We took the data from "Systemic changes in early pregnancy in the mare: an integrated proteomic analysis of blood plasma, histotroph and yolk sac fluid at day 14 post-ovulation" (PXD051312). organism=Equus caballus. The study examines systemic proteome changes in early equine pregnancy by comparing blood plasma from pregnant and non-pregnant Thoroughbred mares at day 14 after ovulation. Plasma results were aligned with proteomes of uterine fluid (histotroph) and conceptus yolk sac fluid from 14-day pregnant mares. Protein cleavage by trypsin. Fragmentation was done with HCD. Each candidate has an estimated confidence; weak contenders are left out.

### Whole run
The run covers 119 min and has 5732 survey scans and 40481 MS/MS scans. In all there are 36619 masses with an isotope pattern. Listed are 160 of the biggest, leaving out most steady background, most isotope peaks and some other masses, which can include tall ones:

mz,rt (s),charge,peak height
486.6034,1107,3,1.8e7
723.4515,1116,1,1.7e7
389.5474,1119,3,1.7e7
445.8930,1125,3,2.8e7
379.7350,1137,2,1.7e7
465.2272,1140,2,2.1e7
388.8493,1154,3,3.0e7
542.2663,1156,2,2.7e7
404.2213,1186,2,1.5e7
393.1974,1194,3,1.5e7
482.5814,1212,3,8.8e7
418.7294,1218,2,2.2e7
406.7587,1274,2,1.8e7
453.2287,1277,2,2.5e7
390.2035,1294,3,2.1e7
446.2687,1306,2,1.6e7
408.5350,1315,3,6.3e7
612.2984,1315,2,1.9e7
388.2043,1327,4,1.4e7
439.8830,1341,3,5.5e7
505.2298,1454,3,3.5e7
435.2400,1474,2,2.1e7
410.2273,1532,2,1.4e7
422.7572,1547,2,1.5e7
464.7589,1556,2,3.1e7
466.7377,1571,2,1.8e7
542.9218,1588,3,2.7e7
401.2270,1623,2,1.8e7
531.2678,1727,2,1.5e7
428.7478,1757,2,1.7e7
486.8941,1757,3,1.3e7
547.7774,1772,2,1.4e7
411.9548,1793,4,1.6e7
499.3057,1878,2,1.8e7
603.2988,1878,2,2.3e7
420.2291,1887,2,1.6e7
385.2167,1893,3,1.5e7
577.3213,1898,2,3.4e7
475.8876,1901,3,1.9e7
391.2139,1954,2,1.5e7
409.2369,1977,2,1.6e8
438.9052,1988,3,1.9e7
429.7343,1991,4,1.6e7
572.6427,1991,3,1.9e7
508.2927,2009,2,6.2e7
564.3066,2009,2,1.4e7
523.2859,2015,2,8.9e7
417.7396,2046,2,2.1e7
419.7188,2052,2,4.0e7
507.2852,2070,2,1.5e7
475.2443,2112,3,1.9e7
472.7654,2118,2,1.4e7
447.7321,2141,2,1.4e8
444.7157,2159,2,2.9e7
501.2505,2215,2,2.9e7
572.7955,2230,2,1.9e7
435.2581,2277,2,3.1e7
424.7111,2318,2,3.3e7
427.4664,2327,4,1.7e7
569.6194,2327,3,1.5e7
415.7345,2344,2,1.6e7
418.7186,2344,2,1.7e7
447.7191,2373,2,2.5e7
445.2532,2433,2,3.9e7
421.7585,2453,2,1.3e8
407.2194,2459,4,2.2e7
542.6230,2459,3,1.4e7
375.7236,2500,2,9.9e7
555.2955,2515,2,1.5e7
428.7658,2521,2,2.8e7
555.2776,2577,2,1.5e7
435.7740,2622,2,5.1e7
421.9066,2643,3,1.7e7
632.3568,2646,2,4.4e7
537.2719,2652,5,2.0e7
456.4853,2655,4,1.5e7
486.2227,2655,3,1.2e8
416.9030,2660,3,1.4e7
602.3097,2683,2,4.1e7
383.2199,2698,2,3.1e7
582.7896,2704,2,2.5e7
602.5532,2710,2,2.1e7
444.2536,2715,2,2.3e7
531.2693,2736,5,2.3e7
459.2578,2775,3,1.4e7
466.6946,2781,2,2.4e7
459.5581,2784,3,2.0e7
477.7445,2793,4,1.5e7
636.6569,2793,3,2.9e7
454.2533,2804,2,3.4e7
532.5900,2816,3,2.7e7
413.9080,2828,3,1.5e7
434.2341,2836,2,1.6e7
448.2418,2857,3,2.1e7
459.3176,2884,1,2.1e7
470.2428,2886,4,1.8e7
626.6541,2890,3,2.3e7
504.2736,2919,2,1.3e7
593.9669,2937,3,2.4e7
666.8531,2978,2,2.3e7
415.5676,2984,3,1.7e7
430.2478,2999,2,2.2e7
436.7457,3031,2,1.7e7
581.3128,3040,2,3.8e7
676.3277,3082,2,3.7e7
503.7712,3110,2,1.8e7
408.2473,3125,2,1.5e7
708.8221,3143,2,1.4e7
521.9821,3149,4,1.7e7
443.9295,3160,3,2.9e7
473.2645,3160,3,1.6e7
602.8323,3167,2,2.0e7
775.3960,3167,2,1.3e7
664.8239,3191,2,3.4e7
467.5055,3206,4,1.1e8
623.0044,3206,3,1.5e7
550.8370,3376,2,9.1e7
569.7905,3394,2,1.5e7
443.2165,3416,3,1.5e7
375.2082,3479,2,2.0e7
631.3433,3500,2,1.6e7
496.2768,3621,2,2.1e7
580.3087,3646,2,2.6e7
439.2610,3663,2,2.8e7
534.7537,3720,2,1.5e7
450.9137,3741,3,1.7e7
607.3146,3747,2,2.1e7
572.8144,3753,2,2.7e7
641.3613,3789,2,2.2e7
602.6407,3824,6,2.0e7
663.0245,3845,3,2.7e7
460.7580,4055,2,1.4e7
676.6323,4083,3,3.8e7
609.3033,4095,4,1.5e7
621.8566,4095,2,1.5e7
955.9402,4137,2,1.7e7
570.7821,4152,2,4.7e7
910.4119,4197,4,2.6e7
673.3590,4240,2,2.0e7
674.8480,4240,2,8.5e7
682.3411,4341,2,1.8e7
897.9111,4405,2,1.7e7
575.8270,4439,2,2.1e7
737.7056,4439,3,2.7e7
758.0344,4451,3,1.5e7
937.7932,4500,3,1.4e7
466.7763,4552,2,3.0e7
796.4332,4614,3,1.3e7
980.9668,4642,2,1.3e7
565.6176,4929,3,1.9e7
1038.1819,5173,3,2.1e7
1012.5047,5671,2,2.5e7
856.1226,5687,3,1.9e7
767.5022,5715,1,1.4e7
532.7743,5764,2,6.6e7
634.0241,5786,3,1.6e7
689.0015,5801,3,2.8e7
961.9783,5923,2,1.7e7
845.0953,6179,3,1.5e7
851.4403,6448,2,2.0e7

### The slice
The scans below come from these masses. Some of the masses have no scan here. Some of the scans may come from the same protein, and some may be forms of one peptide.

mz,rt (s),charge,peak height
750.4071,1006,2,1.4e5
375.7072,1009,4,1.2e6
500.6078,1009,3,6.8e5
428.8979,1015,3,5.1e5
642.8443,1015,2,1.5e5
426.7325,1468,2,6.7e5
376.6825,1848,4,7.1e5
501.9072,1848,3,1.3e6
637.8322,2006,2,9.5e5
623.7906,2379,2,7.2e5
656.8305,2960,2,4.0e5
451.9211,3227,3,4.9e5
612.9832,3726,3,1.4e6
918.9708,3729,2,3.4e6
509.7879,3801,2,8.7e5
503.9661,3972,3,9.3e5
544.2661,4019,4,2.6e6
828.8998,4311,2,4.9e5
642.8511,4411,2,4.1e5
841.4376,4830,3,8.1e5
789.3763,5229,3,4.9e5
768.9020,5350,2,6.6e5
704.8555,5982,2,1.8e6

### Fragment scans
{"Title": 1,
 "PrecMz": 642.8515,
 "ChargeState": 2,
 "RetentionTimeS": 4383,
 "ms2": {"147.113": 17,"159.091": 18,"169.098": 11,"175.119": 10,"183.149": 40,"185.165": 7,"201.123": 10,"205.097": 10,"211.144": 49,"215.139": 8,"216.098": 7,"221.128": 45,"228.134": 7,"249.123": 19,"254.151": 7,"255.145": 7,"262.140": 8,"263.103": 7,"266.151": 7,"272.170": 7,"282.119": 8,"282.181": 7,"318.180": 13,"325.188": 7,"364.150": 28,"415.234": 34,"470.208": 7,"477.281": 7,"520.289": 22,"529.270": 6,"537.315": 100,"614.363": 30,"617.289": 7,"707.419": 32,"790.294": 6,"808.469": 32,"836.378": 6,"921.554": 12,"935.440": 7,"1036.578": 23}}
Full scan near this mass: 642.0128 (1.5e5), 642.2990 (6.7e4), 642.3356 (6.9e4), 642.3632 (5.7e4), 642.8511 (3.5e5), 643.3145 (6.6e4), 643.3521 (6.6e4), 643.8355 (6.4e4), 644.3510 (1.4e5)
Call: TFDLTGIPPAPR, 99%
Protein: Endoplasmic reticulum chaperone BIP (HSPA5, F6YG82)
Annotated peaks: 169.098 (PA internal) | 175.119 (y1) | 183.149 (IP-CO internal) | 211.144 (IP internal) | 215.139 (LT internal) | 221.128 (a2) | 249.123 (b2) | 255.145 (y2-NH3) | 263.103 (FD internal) | 266.151 (PPA internal) | 272.170 (y2) | 364.150 (b3) | 520.289 (y5-NH3) | 537.315 (y5) | 617.289 (b6-H2O) | 707.419 (y7) | 808.469 (y8) | 921.554 (y9) | 1036.578 (y10)

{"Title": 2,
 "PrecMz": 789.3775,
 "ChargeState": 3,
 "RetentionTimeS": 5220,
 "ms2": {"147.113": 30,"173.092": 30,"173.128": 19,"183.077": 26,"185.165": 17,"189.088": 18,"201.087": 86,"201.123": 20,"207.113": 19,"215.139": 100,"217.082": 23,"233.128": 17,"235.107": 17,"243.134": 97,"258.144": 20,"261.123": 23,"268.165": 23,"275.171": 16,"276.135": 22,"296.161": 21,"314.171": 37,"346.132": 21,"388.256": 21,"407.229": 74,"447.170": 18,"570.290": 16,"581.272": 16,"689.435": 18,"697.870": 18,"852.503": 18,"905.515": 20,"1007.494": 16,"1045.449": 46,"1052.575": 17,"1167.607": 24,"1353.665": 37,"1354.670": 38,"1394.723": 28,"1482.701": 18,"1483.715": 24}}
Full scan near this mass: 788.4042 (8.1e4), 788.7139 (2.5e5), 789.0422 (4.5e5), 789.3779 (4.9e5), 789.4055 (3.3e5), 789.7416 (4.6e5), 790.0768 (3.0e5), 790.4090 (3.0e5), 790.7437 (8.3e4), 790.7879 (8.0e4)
Call: IEIESFYEGEDFSETLTRAK selected as M+2, 90%
Protein: Endoplasmic reticulum chaperone BIP (HSPA5, F6YG82)
Annotated peaks: 147.113 (y1) | 201.123 (y2-NH3) | 215.139 (a2) | 243.134 (b2) | 689.435 (y6) | 905.515 (y8) | 1052.575 (y9) | 1167.607 (y10) | 1353.665 (y12) | 1354.670 (y12 M+1) | 1482.701 (y13) | 1483.715 (y13 M+1)

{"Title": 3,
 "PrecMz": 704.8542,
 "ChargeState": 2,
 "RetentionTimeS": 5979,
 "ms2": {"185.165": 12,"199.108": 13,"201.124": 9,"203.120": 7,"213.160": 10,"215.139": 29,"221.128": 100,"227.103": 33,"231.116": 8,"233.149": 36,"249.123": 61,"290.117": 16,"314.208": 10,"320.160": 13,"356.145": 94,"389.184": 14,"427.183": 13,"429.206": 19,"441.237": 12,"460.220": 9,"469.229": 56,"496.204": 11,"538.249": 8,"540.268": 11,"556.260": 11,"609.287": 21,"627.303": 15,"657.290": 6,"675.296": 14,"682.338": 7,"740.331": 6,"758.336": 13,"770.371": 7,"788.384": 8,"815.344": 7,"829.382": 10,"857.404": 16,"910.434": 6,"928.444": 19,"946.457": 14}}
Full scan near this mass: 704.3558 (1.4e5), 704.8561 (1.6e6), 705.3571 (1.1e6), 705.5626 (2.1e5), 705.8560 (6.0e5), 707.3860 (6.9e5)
Call: TFAPEEISAMVLT, 99%
Protein: Endoplasmic reticulum chaperone BIP (HSPA5, F6YG82)
Annotated peaks: 185.165 (VL-CO internal) | 199.108 (PE-CO internal) | 201.124 (IS internal) | 213.160 (VL internal) | 215.139 (y2-H2O) | 221.128 (a2) | 227.103 (PE internal) | 231.116 (b2-H2O) | 233.149 (y2) | 249.123 (b2) | 290.117 (SAM internal) | 314.208 (y3-H2O) | 320.160 (b3) | 356.145 (PEE internal) | 389.184 (SAMV internal) | 427.183 (APEE internal) | 469.229 (PEEI internal) | 556.260 (PEEIS internal) | 657.290 (b6-H2O) | 675.296 (b6) | 770.371 (b7-H2O) | 788.384 (b7) | 857.404 (b8-H2O) | 928.444 (b9-H2O) | 946.457 (b9)

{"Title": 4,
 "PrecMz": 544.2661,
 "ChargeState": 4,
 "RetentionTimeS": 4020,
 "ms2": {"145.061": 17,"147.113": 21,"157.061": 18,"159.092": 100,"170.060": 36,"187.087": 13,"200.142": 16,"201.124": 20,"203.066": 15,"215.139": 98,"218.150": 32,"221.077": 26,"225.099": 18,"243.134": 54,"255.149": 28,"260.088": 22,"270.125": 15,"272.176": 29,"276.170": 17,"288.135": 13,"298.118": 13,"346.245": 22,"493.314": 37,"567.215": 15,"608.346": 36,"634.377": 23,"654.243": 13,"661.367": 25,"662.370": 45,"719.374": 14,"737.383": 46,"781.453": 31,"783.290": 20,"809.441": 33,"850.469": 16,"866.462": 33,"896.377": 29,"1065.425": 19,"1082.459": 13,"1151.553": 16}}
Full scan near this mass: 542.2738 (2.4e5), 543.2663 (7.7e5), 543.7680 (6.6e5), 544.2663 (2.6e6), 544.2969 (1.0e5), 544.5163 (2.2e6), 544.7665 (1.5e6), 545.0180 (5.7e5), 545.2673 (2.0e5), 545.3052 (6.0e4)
Call: IEWLESHQDADIEDFKAK, 99%
Protein: Endoplasmic reticulum chaperone BIP (HSPA5, F6YG82)
Annotated peaks: 147.113 (y1) | 159.092 (imm(W)) | 200.142 (y2-H2O) | 201.124 (y2-NH3) | 215.139 (a2) | 218.150 (y2) | 225.099 (SH internal) | 243.134 (b2) | 276.170 (FK internal) | 346.245 (y3) | 493.314 (y4) | 608.346 (y5) | 719.374 (y6-H2O) | 737.383 (y6) | 850.469 (y7) | 1151.553 (y10)

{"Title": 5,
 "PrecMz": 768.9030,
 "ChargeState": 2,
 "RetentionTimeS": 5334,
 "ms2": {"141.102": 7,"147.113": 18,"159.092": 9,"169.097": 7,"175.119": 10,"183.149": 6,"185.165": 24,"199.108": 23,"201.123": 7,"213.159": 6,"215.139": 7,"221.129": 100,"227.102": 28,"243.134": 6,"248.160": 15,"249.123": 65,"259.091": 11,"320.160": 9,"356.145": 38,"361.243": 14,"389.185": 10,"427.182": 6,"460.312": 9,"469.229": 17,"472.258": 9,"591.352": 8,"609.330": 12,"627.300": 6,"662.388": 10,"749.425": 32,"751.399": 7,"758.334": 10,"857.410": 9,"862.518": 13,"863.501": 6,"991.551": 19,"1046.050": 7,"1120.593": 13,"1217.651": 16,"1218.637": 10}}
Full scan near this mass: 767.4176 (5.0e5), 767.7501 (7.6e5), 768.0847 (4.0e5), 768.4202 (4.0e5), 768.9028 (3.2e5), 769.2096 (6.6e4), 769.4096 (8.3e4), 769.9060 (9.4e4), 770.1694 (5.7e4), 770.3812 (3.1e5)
Against scan 3, the neutral mass is about 128.10 Da heavier. Shared peaks include that scan's b2 and b3. Shifted by that mass: that scan's y2 to 361.243 (y3 here).
Call: TFAPEEISAMVLTK, 99%
Protein: Endoplasmic reticulum chaperone BIP (HSPA5, F6YG82)
Annotated peaks: 141.102 (AP-CO internal) | 147.113 (y1) | 169.097 (AP internal) | 185.165 (VL-CO internal) | 199.108 (PE-CO internal) | 201.123 (IS internal) | 213.159 (VL internal) | 215.139 (LT internal) | 221.129 (a2) | 227.102 (PE internal) | 243.134 (EI internal) | 248.160 (y2) | 249.123 (b2) | 259.091 (EE internal) | 320.160 (b3) | 356.145 (PEE internal) | 361.243 (y3) | 389.185 (SAMV internal) | 427.182 (APEE internal) | 460.312 (y4) | 469.229 (PEEI internal) | 591.352 (y5) | 609.330 (y11^2) | 627.300 (PEEISA internal) | 662.388 (y6) | 749.425 (y7) | 857.410 (b8-H2O) | 862.518 (y8) | 991.551 (y9) | 1120.593 (y10) | 1217.651 (y11)

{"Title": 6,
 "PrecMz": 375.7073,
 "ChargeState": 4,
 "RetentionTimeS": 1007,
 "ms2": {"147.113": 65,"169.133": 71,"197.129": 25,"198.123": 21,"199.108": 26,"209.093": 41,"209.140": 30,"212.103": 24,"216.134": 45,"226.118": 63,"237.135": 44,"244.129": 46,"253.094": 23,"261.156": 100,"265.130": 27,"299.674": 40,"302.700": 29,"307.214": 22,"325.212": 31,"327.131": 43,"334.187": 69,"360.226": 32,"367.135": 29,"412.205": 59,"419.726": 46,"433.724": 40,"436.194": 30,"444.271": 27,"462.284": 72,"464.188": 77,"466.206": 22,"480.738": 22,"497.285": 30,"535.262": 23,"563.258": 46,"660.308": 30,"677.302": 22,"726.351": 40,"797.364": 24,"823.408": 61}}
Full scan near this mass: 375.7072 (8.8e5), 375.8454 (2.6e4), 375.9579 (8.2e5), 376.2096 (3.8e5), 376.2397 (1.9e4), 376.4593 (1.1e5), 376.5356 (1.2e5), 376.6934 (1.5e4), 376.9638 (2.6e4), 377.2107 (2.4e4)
Call: SKKPVHPNDHVNK, 99%
Protein: Fumarate hydratase, mitochondrial (FH, A0A9L0TAV2)
Annotated peaks: 147.113 (y1) | 198.123 (b2-H2O) | 199.108 (b2-NH3) | 216.134 (b2) | 244.129 (y2-NH3) | 261.156 (y2) | 327.131 (PND internal) | 334.187 (PVH internal) | 360.226 (y3) | 367.135 (NDH internal) | 412.205 (y7^2) | 462.284 (KPVH internal) | 464.188 (HPND internal) | 466.206 (NDHV internal) | 480.738 (y8^2) | 497.285 (y4) | 563.258 (PNDHV internal) | 660.308 (PVHPND internal) | 677.302 (PNDHVN internal) | 726.351 (y6) | 823.408 (y7)

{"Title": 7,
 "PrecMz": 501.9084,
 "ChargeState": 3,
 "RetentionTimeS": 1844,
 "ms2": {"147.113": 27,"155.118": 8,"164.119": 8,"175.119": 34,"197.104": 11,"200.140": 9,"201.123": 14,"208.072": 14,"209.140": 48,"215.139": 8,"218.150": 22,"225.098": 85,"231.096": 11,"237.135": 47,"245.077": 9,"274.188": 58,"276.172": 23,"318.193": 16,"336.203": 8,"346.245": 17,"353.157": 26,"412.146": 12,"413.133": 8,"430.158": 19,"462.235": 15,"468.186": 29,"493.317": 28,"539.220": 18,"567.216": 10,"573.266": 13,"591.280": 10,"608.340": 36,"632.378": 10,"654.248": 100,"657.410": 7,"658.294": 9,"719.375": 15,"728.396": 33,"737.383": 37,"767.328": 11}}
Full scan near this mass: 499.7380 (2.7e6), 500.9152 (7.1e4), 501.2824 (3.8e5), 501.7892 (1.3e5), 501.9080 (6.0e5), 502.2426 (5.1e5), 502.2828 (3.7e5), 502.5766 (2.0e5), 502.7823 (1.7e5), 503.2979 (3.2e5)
Against scan 4, this peptide measures about 670.33 Da lighter. Recurring here: scan 4's y1, y2, y3, y4, y5 and y6.
Call: SHQDADIEDFKAK, 99%
Protein: Endoplasmic reticulum chaperone BIP (HSPA5, F6YG82)
Annotated peaks: 147.113 (y1) | 197.104 (a2) | 200.140 (y2-H2O) | 201.123 (y2-NH3) | 218.150 (y2) | 225.098 (b2) | 245.077 (ED internal) | 276.172 (FK internal) | 346.245 (y3) | 353.157 (b3) | 430.158 (QDAD internal) | 462.235 (DFKA internal) | 468.186 (b4) | 493.317 (y4) | 539.220 (b5) | 608.340 (y5) | 654.248 (b6) | 719.375 (y6-H2O) | 737.383 (y6) | 767.328 (b7)

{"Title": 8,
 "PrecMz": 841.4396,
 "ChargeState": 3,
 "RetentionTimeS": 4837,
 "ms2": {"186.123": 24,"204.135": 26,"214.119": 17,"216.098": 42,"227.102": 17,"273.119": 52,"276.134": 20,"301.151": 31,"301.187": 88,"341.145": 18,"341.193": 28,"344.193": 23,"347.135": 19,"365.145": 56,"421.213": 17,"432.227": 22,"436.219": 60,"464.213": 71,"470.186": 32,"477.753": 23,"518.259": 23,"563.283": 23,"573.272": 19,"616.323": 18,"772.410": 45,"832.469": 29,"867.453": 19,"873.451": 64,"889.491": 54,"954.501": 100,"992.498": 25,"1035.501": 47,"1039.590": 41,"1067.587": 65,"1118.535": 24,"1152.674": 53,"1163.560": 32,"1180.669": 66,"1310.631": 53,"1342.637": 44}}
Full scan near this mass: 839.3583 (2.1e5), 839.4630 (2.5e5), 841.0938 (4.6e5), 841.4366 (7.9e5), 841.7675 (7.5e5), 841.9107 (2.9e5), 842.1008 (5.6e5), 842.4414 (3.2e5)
Call: SGPRSGLGELILPENEPGSSIMPGK, 90%
Protein: Fumarate hydratase, mitochondrial (FH, A0A9L0TAV2)
Annotated peaks: 186.123 (y2-H2O) | 204.135 (y2) | 214.119 (a3) | 301.187 (y3) | 341.145 (PEN internal) | 341.193 (PRS internal) | 421.213 (b9^2) | 432.227 (y4) | 470.186 (PENE internal) | 477.753 (b10^2) | 573.272 (PGSSIM internal) | 873.451 (y9) | 954.501 (b10) | 1039.590 (a11) | 1067.587 (b11) | 1152.674 (a12) | 1180.669 (b12) | 1342.637 (y13)

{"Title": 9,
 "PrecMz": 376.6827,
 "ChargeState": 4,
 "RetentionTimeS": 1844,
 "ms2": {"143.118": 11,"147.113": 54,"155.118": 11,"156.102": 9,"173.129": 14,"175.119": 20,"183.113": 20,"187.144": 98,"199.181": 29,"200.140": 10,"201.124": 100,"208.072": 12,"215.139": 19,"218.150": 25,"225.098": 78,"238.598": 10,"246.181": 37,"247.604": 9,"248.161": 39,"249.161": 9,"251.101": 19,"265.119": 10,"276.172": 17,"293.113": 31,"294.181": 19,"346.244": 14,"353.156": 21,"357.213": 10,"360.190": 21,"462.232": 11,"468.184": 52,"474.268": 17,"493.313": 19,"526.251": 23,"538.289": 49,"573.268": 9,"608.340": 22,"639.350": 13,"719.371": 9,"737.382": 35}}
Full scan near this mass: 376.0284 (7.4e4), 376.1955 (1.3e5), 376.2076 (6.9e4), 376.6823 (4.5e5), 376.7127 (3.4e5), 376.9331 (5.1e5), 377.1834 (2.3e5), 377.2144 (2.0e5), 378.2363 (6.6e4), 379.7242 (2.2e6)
Same neutral mass as scan 7, at another charge and at about the same time. Recurring here: that scan's b3, b4, y1, y2, y3, y4, y5 and y6.
Call: SHQDADIEDFKAK, 99%
Protein: Endoplasmic reticulum chaperone BIP (HSPA5, F6YG82)
Annotated peaks: 147.113 (y1) | 200.140 (y2-H2O) | 201.124 (y2-NH3) | 218.150 (y2) | 225.098 (b2) | 276.172 (FK internal) | 346.244 (y3) | 353.156 (b3) | 360.190 (y6-H2O^2) | 462.232 (DFKA internal) | 468.184 (b4) | 493.313 (y4) | 608.340 (y5) | 719.371 (y6-H2O) | 737.382 (y6)

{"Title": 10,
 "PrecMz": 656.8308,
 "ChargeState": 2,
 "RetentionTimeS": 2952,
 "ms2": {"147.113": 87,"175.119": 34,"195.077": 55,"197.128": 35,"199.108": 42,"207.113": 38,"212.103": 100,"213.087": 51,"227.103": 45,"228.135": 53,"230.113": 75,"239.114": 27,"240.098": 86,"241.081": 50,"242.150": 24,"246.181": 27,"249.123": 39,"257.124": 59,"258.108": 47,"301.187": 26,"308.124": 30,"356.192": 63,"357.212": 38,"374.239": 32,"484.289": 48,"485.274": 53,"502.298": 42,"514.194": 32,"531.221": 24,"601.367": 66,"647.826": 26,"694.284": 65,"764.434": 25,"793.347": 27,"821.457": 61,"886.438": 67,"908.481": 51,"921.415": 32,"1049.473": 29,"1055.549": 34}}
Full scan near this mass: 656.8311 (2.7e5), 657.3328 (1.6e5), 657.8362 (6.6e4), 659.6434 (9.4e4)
Call: QEFSGYVQQVK, 99%
Protein: Fumarate hydratase, mitochondrial (FH, A0A9L0TAV2)
Annotated peaks: 147.113 (y1) | 228.135 (VQ internal) | 230.113 (a2) | 240.098 (b2-H2O) | 241.081 (b2-NH3) | 246.181 (y2) | 257.124 (QQ internal) | 258.108 (b2) | 301.187 (y5^2) | 308.124 (SGY internal) | 356.192 (VQQ internal) | 357.212 (y3-NH3) | 374.239 (y3) | 484.289 (y4-H2O) | 485.274 (y4-NH3) | 502.298 (y4) | 531.221 (b5-H2O) | 601.367 (y5) | 647.826 (precursor-H2O^2) | 694.284 (b6-H2O) | 764.434 (y6) | 793.347 (b7-H2O) | 821.457 (y7) | 908.481 (y8) | 921.415 (b8-H2O) | 1049.473 (b9-H2O) | 1055.549 (y9)

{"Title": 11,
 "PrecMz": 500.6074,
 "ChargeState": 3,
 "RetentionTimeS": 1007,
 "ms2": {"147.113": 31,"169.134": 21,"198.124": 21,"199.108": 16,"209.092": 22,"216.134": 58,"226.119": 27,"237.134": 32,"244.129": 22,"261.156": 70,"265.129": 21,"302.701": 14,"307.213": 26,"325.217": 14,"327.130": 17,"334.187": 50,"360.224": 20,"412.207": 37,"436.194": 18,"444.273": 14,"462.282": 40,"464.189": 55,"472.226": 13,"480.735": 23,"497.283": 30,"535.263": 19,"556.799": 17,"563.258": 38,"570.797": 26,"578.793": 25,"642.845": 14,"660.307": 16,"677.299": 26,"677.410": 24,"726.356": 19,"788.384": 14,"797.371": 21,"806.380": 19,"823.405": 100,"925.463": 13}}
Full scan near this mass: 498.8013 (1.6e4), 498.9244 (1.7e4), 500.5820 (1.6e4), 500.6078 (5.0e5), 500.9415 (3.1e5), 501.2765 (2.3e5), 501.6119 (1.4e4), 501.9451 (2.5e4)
The same neutral mass as scan 6, in a different charge state and at about the same time. Shared peaks include scan 6's y1, y2, y3, y4, y6, y7, y7^2 and y8^2.
Call: SKKPVHPNDHVNK, 99%
Protein: Fumarate hydratase, mitochondrial (FH, A0A9L0TAV2)
Annotated peaks: 147.113 (y1) | 198.124 (b2-H2O) | 199.108 (b2-NH3) | 216.134 (b2) | 237.134 (VH internal) | 244.129 (y2-NH3) | 261.156 (y2) | 327.130 (PND internal) | 334.187 (PVH internal) | 360.224 (y3) | 412.207 (y7^2) | 462.282 (KPVH internal) | 464.189 (HPND internal) | 472.226 (y8-NH3^2) | 480.735 (y8^2) | 497.283 (y4) | 563.258 (PNDHV internal) | 570.797 (b10^2) | 578.793 (y10^2) | 642.845 (y11^2) | 660.307 (PVHPND internal) | 677.299 (PNDHVN internal) | 677.410 (b6) | 726.356 (y6) | 806.380 (y7-NH3) | 823.405 (y7)

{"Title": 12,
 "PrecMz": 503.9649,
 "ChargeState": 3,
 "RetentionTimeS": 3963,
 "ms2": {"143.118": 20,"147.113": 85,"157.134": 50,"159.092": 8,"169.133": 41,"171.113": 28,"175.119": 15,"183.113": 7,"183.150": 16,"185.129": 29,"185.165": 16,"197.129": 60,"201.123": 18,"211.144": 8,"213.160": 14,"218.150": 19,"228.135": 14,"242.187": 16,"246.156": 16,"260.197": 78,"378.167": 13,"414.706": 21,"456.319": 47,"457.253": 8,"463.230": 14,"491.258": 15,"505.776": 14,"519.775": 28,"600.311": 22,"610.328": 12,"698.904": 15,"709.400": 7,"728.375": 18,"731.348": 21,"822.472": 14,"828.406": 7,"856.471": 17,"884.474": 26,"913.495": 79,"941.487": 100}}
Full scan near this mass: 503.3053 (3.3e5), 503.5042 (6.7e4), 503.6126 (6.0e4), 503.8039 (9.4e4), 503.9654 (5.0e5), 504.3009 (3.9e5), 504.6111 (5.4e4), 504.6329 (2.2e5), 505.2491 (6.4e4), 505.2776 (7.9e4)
Call: IGGVTERMPIPVIK, 99%
Protein: Fumarate hydratase, mitochondrial (FH, A0A9L0TAV2)
Annotated peaks: 143.118 (a2) | 147.113 (y1) | 171.113 (b2) | 228.135 (b3) | 242.187 (y2-H2O) | 260.197 (y2) | 456.319 (y4) | 698.904 (y13^2) | 913.495 (a9) | 941.487 (b9)

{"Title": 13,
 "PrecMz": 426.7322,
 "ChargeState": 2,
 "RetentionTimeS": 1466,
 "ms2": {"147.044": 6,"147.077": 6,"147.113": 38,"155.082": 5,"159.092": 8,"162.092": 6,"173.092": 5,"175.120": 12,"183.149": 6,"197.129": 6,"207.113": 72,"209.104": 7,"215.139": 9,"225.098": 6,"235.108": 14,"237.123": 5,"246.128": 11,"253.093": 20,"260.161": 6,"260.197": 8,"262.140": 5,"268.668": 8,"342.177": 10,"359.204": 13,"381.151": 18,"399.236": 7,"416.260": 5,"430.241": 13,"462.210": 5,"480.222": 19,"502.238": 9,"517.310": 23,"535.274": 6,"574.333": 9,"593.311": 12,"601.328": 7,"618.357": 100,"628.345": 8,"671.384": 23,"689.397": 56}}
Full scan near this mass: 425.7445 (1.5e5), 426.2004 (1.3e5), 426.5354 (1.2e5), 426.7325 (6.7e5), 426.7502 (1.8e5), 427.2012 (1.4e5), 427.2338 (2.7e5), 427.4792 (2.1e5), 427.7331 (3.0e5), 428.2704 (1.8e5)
Call: YATTRIQ, 99%
Protein: Fumarate hydratase, mitochondrial (FH, A0A9L0TAV2)
Annotated peaks: 147.077 (y1) | 155.082 (AT-H2O internal) | 173.092 (AT internal) | 207.113 (a2) | 235.108 (b2) | 260.161 (y2) | 359.204 (TTR internal) | 399.236 (y3-NH3) | 416.260 (y3) | 430.241 (ATTR internal) | 517.310 (y4) | 593.311 (b5) | 601.328 (y5-NH3) | 618.357 (y5) | 671.384 (y6-H2O) | 689.397 (y6)

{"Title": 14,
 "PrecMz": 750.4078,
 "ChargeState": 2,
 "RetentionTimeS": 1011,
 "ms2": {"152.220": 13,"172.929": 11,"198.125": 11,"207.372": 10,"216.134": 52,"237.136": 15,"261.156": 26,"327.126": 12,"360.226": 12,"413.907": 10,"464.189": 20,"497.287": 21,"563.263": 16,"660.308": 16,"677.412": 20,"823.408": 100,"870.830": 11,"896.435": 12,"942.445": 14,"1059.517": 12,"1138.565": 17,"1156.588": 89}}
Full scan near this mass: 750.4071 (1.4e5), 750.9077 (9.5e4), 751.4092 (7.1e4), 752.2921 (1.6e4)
Same neutral mass as scan 11, at another charge and at about the same time. Shared peaks include that scan's b2, b6, y2, y3, y4 and y7.
Call: SKKPVHPNDHVNK, 99%
Protein: Fumarate hydratase, mitochondrial (FH, A0A9L0TAV2)
Annotated peaks: 198.125 (b2-H2O) | 216.134 (b2) | 237.136 (VH internal) | 261.156 (y2) | 360.226 (y3) | 464.189 (HPND internal) | 497.287 (y4) | 563.263 (PNDHV internal) | 660.308 (PVHPND internal) | 677.412 (b6) | 823.408 (y7) | 1138.565 (y10-H2O) | 1156.588 (y10)

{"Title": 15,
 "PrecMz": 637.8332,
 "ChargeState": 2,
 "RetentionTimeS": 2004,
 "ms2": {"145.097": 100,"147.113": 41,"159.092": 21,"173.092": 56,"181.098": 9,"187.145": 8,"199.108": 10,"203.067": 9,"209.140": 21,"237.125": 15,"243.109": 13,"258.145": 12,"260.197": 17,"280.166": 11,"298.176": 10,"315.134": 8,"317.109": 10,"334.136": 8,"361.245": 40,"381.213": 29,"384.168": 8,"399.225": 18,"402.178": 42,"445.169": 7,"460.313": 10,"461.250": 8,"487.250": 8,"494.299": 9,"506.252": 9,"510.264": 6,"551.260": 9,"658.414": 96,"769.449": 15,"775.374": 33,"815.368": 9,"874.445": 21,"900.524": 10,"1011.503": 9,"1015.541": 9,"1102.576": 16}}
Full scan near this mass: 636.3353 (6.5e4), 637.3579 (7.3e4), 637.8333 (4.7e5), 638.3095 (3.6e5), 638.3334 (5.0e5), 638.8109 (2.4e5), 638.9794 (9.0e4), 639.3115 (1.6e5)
Call: TASDNQPTVTIK, 99%
Protein: Endoplasmic reticulum chaperone BIP (HSPA5, F6YG82)
Annotated peaks: 145.097 (a2) | 147.113 (y1) | 173.092 (b2) | 181.098 (PT-H2O internal) | 199.108 (PT internal) | 203.067 (SD internal) | 243.109 (NQ internal) | 260.197 (y2) | 280.166 (PTV-H2O internal) | 298.176 (PTV internal) | 317.109 (SDN internal) | 361.245 (y3) | 399.225 (PTVT internal) | 445.169 (SDNQ internal) | 460.313 (y4) | 658.414 (y6) | 769.449 (y7-NH3) | 900.524 (y8) | 1015.541 (y9) | 1102.576 (y10)

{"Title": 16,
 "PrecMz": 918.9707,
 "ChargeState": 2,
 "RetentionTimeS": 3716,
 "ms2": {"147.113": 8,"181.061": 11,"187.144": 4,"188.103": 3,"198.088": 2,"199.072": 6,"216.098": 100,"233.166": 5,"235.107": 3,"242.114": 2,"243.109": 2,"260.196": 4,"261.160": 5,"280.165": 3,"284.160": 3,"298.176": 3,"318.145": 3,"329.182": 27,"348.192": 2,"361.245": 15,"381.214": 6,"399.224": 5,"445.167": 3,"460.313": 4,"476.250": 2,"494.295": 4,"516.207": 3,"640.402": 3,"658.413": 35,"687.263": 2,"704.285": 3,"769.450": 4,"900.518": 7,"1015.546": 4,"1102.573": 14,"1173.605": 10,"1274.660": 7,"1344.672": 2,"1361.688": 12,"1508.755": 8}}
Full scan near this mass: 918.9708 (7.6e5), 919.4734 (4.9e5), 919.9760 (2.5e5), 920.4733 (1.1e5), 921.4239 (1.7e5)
Relative to scan 15, the neutral mass is about 562.27 Da heavier. Shared peaks include that scan's y1, y2, y3, y4, y6, y8, y9 and y10.
Call: SQIFSTASDNQPTVTIK, 99%
Protein: Endoplasmic reticulum chaperone BIP (HSPA5, F6YG82)
Annotated peaks: 147.113 (y1) | 188.103 (a2) | 198.088 (b2-H2O) | 199.072 (b2-NH3) | 216.098 (b2) | 233.166 (IF-CO internal) | 235.107 (FS internal) | 243.109 (NQ internal) | 260.196 (y2) | 261.160 (IF internal) | 280.165 (PTV-H2O internal) | 298.176 (PTV internal) | 329.182 (b3) | 348.192 (IFS internal) | 361.245 (y3) | 399.224 (PTVT internal) | 445.167 (SDNQ internal) | 460.313 (y4) | 476.250 (b4) | 640.402 (y6-H2O) | 658.413 (y6) | 769.450 (y7-NH3) | 900.518 (y8) | 1015.546 (y9) | 1102.573 (y10) | 1173.605 (y11) | 1274.660 (y12) | 1344.672 (y13-NH3) | 1361.688 (y13) | 1508.755 (y14)

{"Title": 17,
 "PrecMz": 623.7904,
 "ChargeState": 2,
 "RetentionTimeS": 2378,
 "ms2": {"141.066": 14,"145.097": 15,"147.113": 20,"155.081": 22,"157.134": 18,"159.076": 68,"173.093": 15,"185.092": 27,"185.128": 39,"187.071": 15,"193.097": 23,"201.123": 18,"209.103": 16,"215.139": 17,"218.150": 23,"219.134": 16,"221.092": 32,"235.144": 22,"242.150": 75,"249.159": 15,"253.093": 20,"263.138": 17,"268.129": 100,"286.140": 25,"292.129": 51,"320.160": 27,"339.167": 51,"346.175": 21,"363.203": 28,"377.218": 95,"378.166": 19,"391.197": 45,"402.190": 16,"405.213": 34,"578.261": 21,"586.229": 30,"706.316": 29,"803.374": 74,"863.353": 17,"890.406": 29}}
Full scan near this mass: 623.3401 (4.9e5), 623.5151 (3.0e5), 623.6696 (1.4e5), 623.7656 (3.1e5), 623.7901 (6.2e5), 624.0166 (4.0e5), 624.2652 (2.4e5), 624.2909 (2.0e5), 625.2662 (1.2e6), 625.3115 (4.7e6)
Call: [+42.0106]-AATASPGAGGMDAK, 99%
Protein: Mitochondrial 2-oxoglutarate/malate carrier protein (SLC25A11, A0A9L0RV89)
Annotated peaks: 147.113 (y1) | 185.092 (b2) | 201.123 (y2-NH3) | 218.150 (y2) | 268.129 (b3-H2O) | 286.140 (b3) | 339.167 (b4-H2O) | 402.190 (y9^2) | 578.261 (y6) | 706.316 (y8) | 803.374 (y9) | 890.406 (y10)

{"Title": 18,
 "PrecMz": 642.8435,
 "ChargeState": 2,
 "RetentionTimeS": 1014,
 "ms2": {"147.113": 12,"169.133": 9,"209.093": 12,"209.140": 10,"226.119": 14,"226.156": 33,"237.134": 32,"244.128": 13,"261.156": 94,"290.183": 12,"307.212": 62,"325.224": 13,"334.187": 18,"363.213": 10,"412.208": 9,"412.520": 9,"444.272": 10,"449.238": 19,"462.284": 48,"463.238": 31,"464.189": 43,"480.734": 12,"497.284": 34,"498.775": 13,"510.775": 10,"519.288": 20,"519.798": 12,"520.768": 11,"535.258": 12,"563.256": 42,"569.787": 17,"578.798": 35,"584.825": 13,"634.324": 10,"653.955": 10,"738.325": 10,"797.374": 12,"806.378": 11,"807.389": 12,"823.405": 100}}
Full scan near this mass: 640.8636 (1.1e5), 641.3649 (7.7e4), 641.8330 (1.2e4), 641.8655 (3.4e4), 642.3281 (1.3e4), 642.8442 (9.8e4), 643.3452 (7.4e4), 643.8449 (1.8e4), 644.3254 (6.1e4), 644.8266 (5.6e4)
Relative to scan 6, the neutral mass is about 215.13 Da lighter. The peaks in common include scan 6's y1, y2, y4, y7, y7^2 and y8^2.
Call: KPVHPNDHVNK, 99%
Protein: Fumarate hydratase, mitochondrial (FH, A0A9L0TAV2)
Annotated peaks: 147.113 (y1) | 209.140 (VH-CO internal) | 226.156 (b2) | 237.134 (VH internal) | 244.128 (y2-NH3) | 261.156 (y2) | 307.212 (b3-H2O) | 325.224 (b3) | 334.187 (PVH internal) | 412.208 (y7^2) | 444.272 (b4-H2O) | 462.284 (b4) | 463.238 (b8^2) | 464.189 (HPND internal) | 480.734 (y8^2) | 497.284 (y4) | 563.256 (PNDHV internal) | 569.787 (b10^2) | 578.798 (y10^2) | 806.378 (y7-NH3) | 823.405 (y7)

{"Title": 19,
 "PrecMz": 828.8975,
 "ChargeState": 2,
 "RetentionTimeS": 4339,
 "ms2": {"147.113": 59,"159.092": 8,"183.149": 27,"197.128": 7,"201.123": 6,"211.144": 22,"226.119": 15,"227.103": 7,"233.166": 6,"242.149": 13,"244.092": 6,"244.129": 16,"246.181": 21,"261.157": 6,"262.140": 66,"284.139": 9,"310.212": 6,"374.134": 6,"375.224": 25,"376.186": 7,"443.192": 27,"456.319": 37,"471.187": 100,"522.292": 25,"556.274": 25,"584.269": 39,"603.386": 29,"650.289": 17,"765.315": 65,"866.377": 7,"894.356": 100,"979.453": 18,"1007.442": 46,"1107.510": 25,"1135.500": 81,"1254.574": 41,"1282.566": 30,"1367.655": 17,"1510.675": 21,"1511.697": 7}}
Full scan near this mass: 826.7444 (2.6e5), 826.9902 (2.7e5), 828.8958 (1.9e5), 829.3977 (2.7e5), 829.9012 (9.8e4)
Call: [+42.0106]-SRSYNDELQFLDK, 99%
Protein: RNA-splicing ligase RtcB homolog (RTCB, A0A9L0TGP9)
Annotated peaks: 147.113 (y1) | 233.166 (FL-CO internal) | 242.149 (LQ internal) | 244.129 (y2-H2O) | 261.157 (FL internal) | 262.140 (y2) | 375.224 (y3) | 376.186 (FLD internal) | 522.292 (y4) | 650.289 (b5) | 765.315 (b6) | 894.356 (b7) | 979.453 (a8) | 1007.442 (b8) | 1107.510 (a9) | 1135.500 (b9) | 1254.574 (a10) | 1282.566 (b10) | 1510.675 (b12)

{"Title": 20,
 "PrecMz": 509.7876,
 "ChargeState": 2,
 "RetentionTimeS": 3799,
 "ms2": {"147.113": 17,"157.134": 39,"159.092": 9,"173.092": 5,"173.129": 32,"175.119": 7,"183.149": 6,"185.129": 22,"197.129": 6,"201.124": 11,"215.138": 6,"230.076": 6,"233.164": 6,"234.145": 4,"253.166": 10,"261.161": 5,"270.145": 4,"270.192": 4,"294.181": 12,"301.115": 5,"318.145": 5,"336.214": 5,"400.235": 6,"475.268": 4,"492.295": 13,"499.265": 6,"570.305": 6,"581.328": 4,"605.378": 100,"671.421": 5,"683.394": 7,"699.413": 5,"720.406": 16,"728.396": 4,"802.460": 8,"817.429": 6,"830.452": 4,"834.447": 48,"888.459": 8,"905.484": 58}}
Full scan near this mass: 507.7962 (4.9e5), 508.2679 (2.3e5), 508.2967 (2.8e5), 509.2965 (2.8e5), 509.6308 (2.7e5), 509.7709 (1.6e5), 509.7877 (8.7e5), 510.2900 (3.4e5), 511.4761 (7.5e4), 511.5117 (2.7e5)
Call: IANDIRFLG, 99%
Protein: Fumarate hydratase, mitochondrial (FH, A0A9L0TAV2)
Annotated peaks: 157.134 (a2) | 185.129 (b2) | 230.076 (ND internal) | 233.164 (FL-CO internal) | 261.161 (FL internal) | 270.192 (IR internal) | 301.115 (AND internal) | 475.268 (y4-NH3) | 492.295 (y4) | 499.265 (NDIR internal) | 605.378 (y5) | 720.406 (y6) | 802.460 (a7) | 817.429 (y7-NH3) | 830.452 (b7) | 834.447 (y7) | 888.459 (y8-NH3) | 905.484 (y8)

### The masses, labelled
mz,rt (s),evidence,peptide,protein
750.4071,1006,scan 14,SKKPVHPNDHVNK,"Fumarate hydratase, mitochondrial (A0A9L0TAV2)"
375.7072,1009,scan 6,SKKPVHPNDHVNK,"Fumarate hydratase, mitochondrial (A0A9L0TAV2)"
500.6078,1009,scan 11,SKKPVHPNDHVNK,"Fumarate hydratase, mitochondrial (A0A9L0TAV2)"
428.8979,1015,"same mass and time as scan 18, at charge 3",KPVHPNDHVNK,"Fumarate hydratase, mitochondrial (A0A9L0TAV2)"
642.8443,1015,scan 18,KPVHPNDHVNK,"Fumarate hydratase, mitochondrial (A0A9L0TAV2)"
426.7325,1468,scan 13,YATTRIQ,"Fumarate hydratase, mitochondrial (A0A9L0TAV2)"
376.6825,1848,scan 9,SHQDADIEDFKAK,HSPA5
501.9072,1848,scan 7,SHQDADIEDFKAK,HSPA5
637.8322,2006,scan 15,TASDNQPTVTIK,HSPA5
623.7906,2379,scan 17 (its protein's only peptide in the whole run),[+42.0106]-AATASPGAGGMDAK,SLC25A11 (rests on one peptide)
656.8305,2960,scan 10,QEFSGYVQQVK,"Fumarate hydratase, mitochondrial (A0A9L0TAV2)"
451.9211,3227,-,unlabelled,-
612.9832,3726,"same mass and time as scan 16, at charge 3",SQIFSTASDNQPTVTIK,HSPA5
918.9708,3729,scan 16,SQIFSTASDNQPTVTIK,HSPA5
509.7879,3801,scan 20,IANDIRFLG,"Fumarate hydratase, mitochondrial (A0A9L0TAV2)"
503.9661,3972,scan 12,IGGVTERMPIPVIK,"Fumarate hydratase, mitochondrial (A0A9L0TAV2)"
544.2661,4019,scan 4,IEWLESHQDADIEDFKAK,HSPA5
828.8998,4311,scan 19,[+42.0106]-SRSYNDELQFLDK,RTCB
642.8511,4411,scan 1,TFDLTGIPPAPR,HSPA5
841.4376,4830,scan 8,SGPRSGLGELILPENEPGSSIMPGK,"Fumarate hydratase, mitochondrial (A0A9L0TAV2)"
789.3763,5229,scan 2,IEIESFYEGEDFSETLTRAK selected as M+2,HSPA5
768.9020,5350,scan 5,TFAPEEISAMVLTK,HSPA5
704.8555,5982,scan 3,TFAPEEISAMVLT,HSPA5

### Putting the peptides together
- Scans 1, 2, 3, 4, 5, 7, 9, 15 and 16: 8 peptides of Endoplasmic reticulum chaperone BIP (HSPA5, F6YG82). These scans cover residues 139-152, 307-326, 448-464, 481-492 and 602-619 of its 654 residues.
- Scans 6, 8, 10, 11, 12, 13, 14, 18 and 20: 7 peptides of Fumarate hydratase, mitochondrial (FH, A0A9L0TAV2). These scans cover residues 79-92, 169-181, 244-261 and 336-369 of its 508 residues.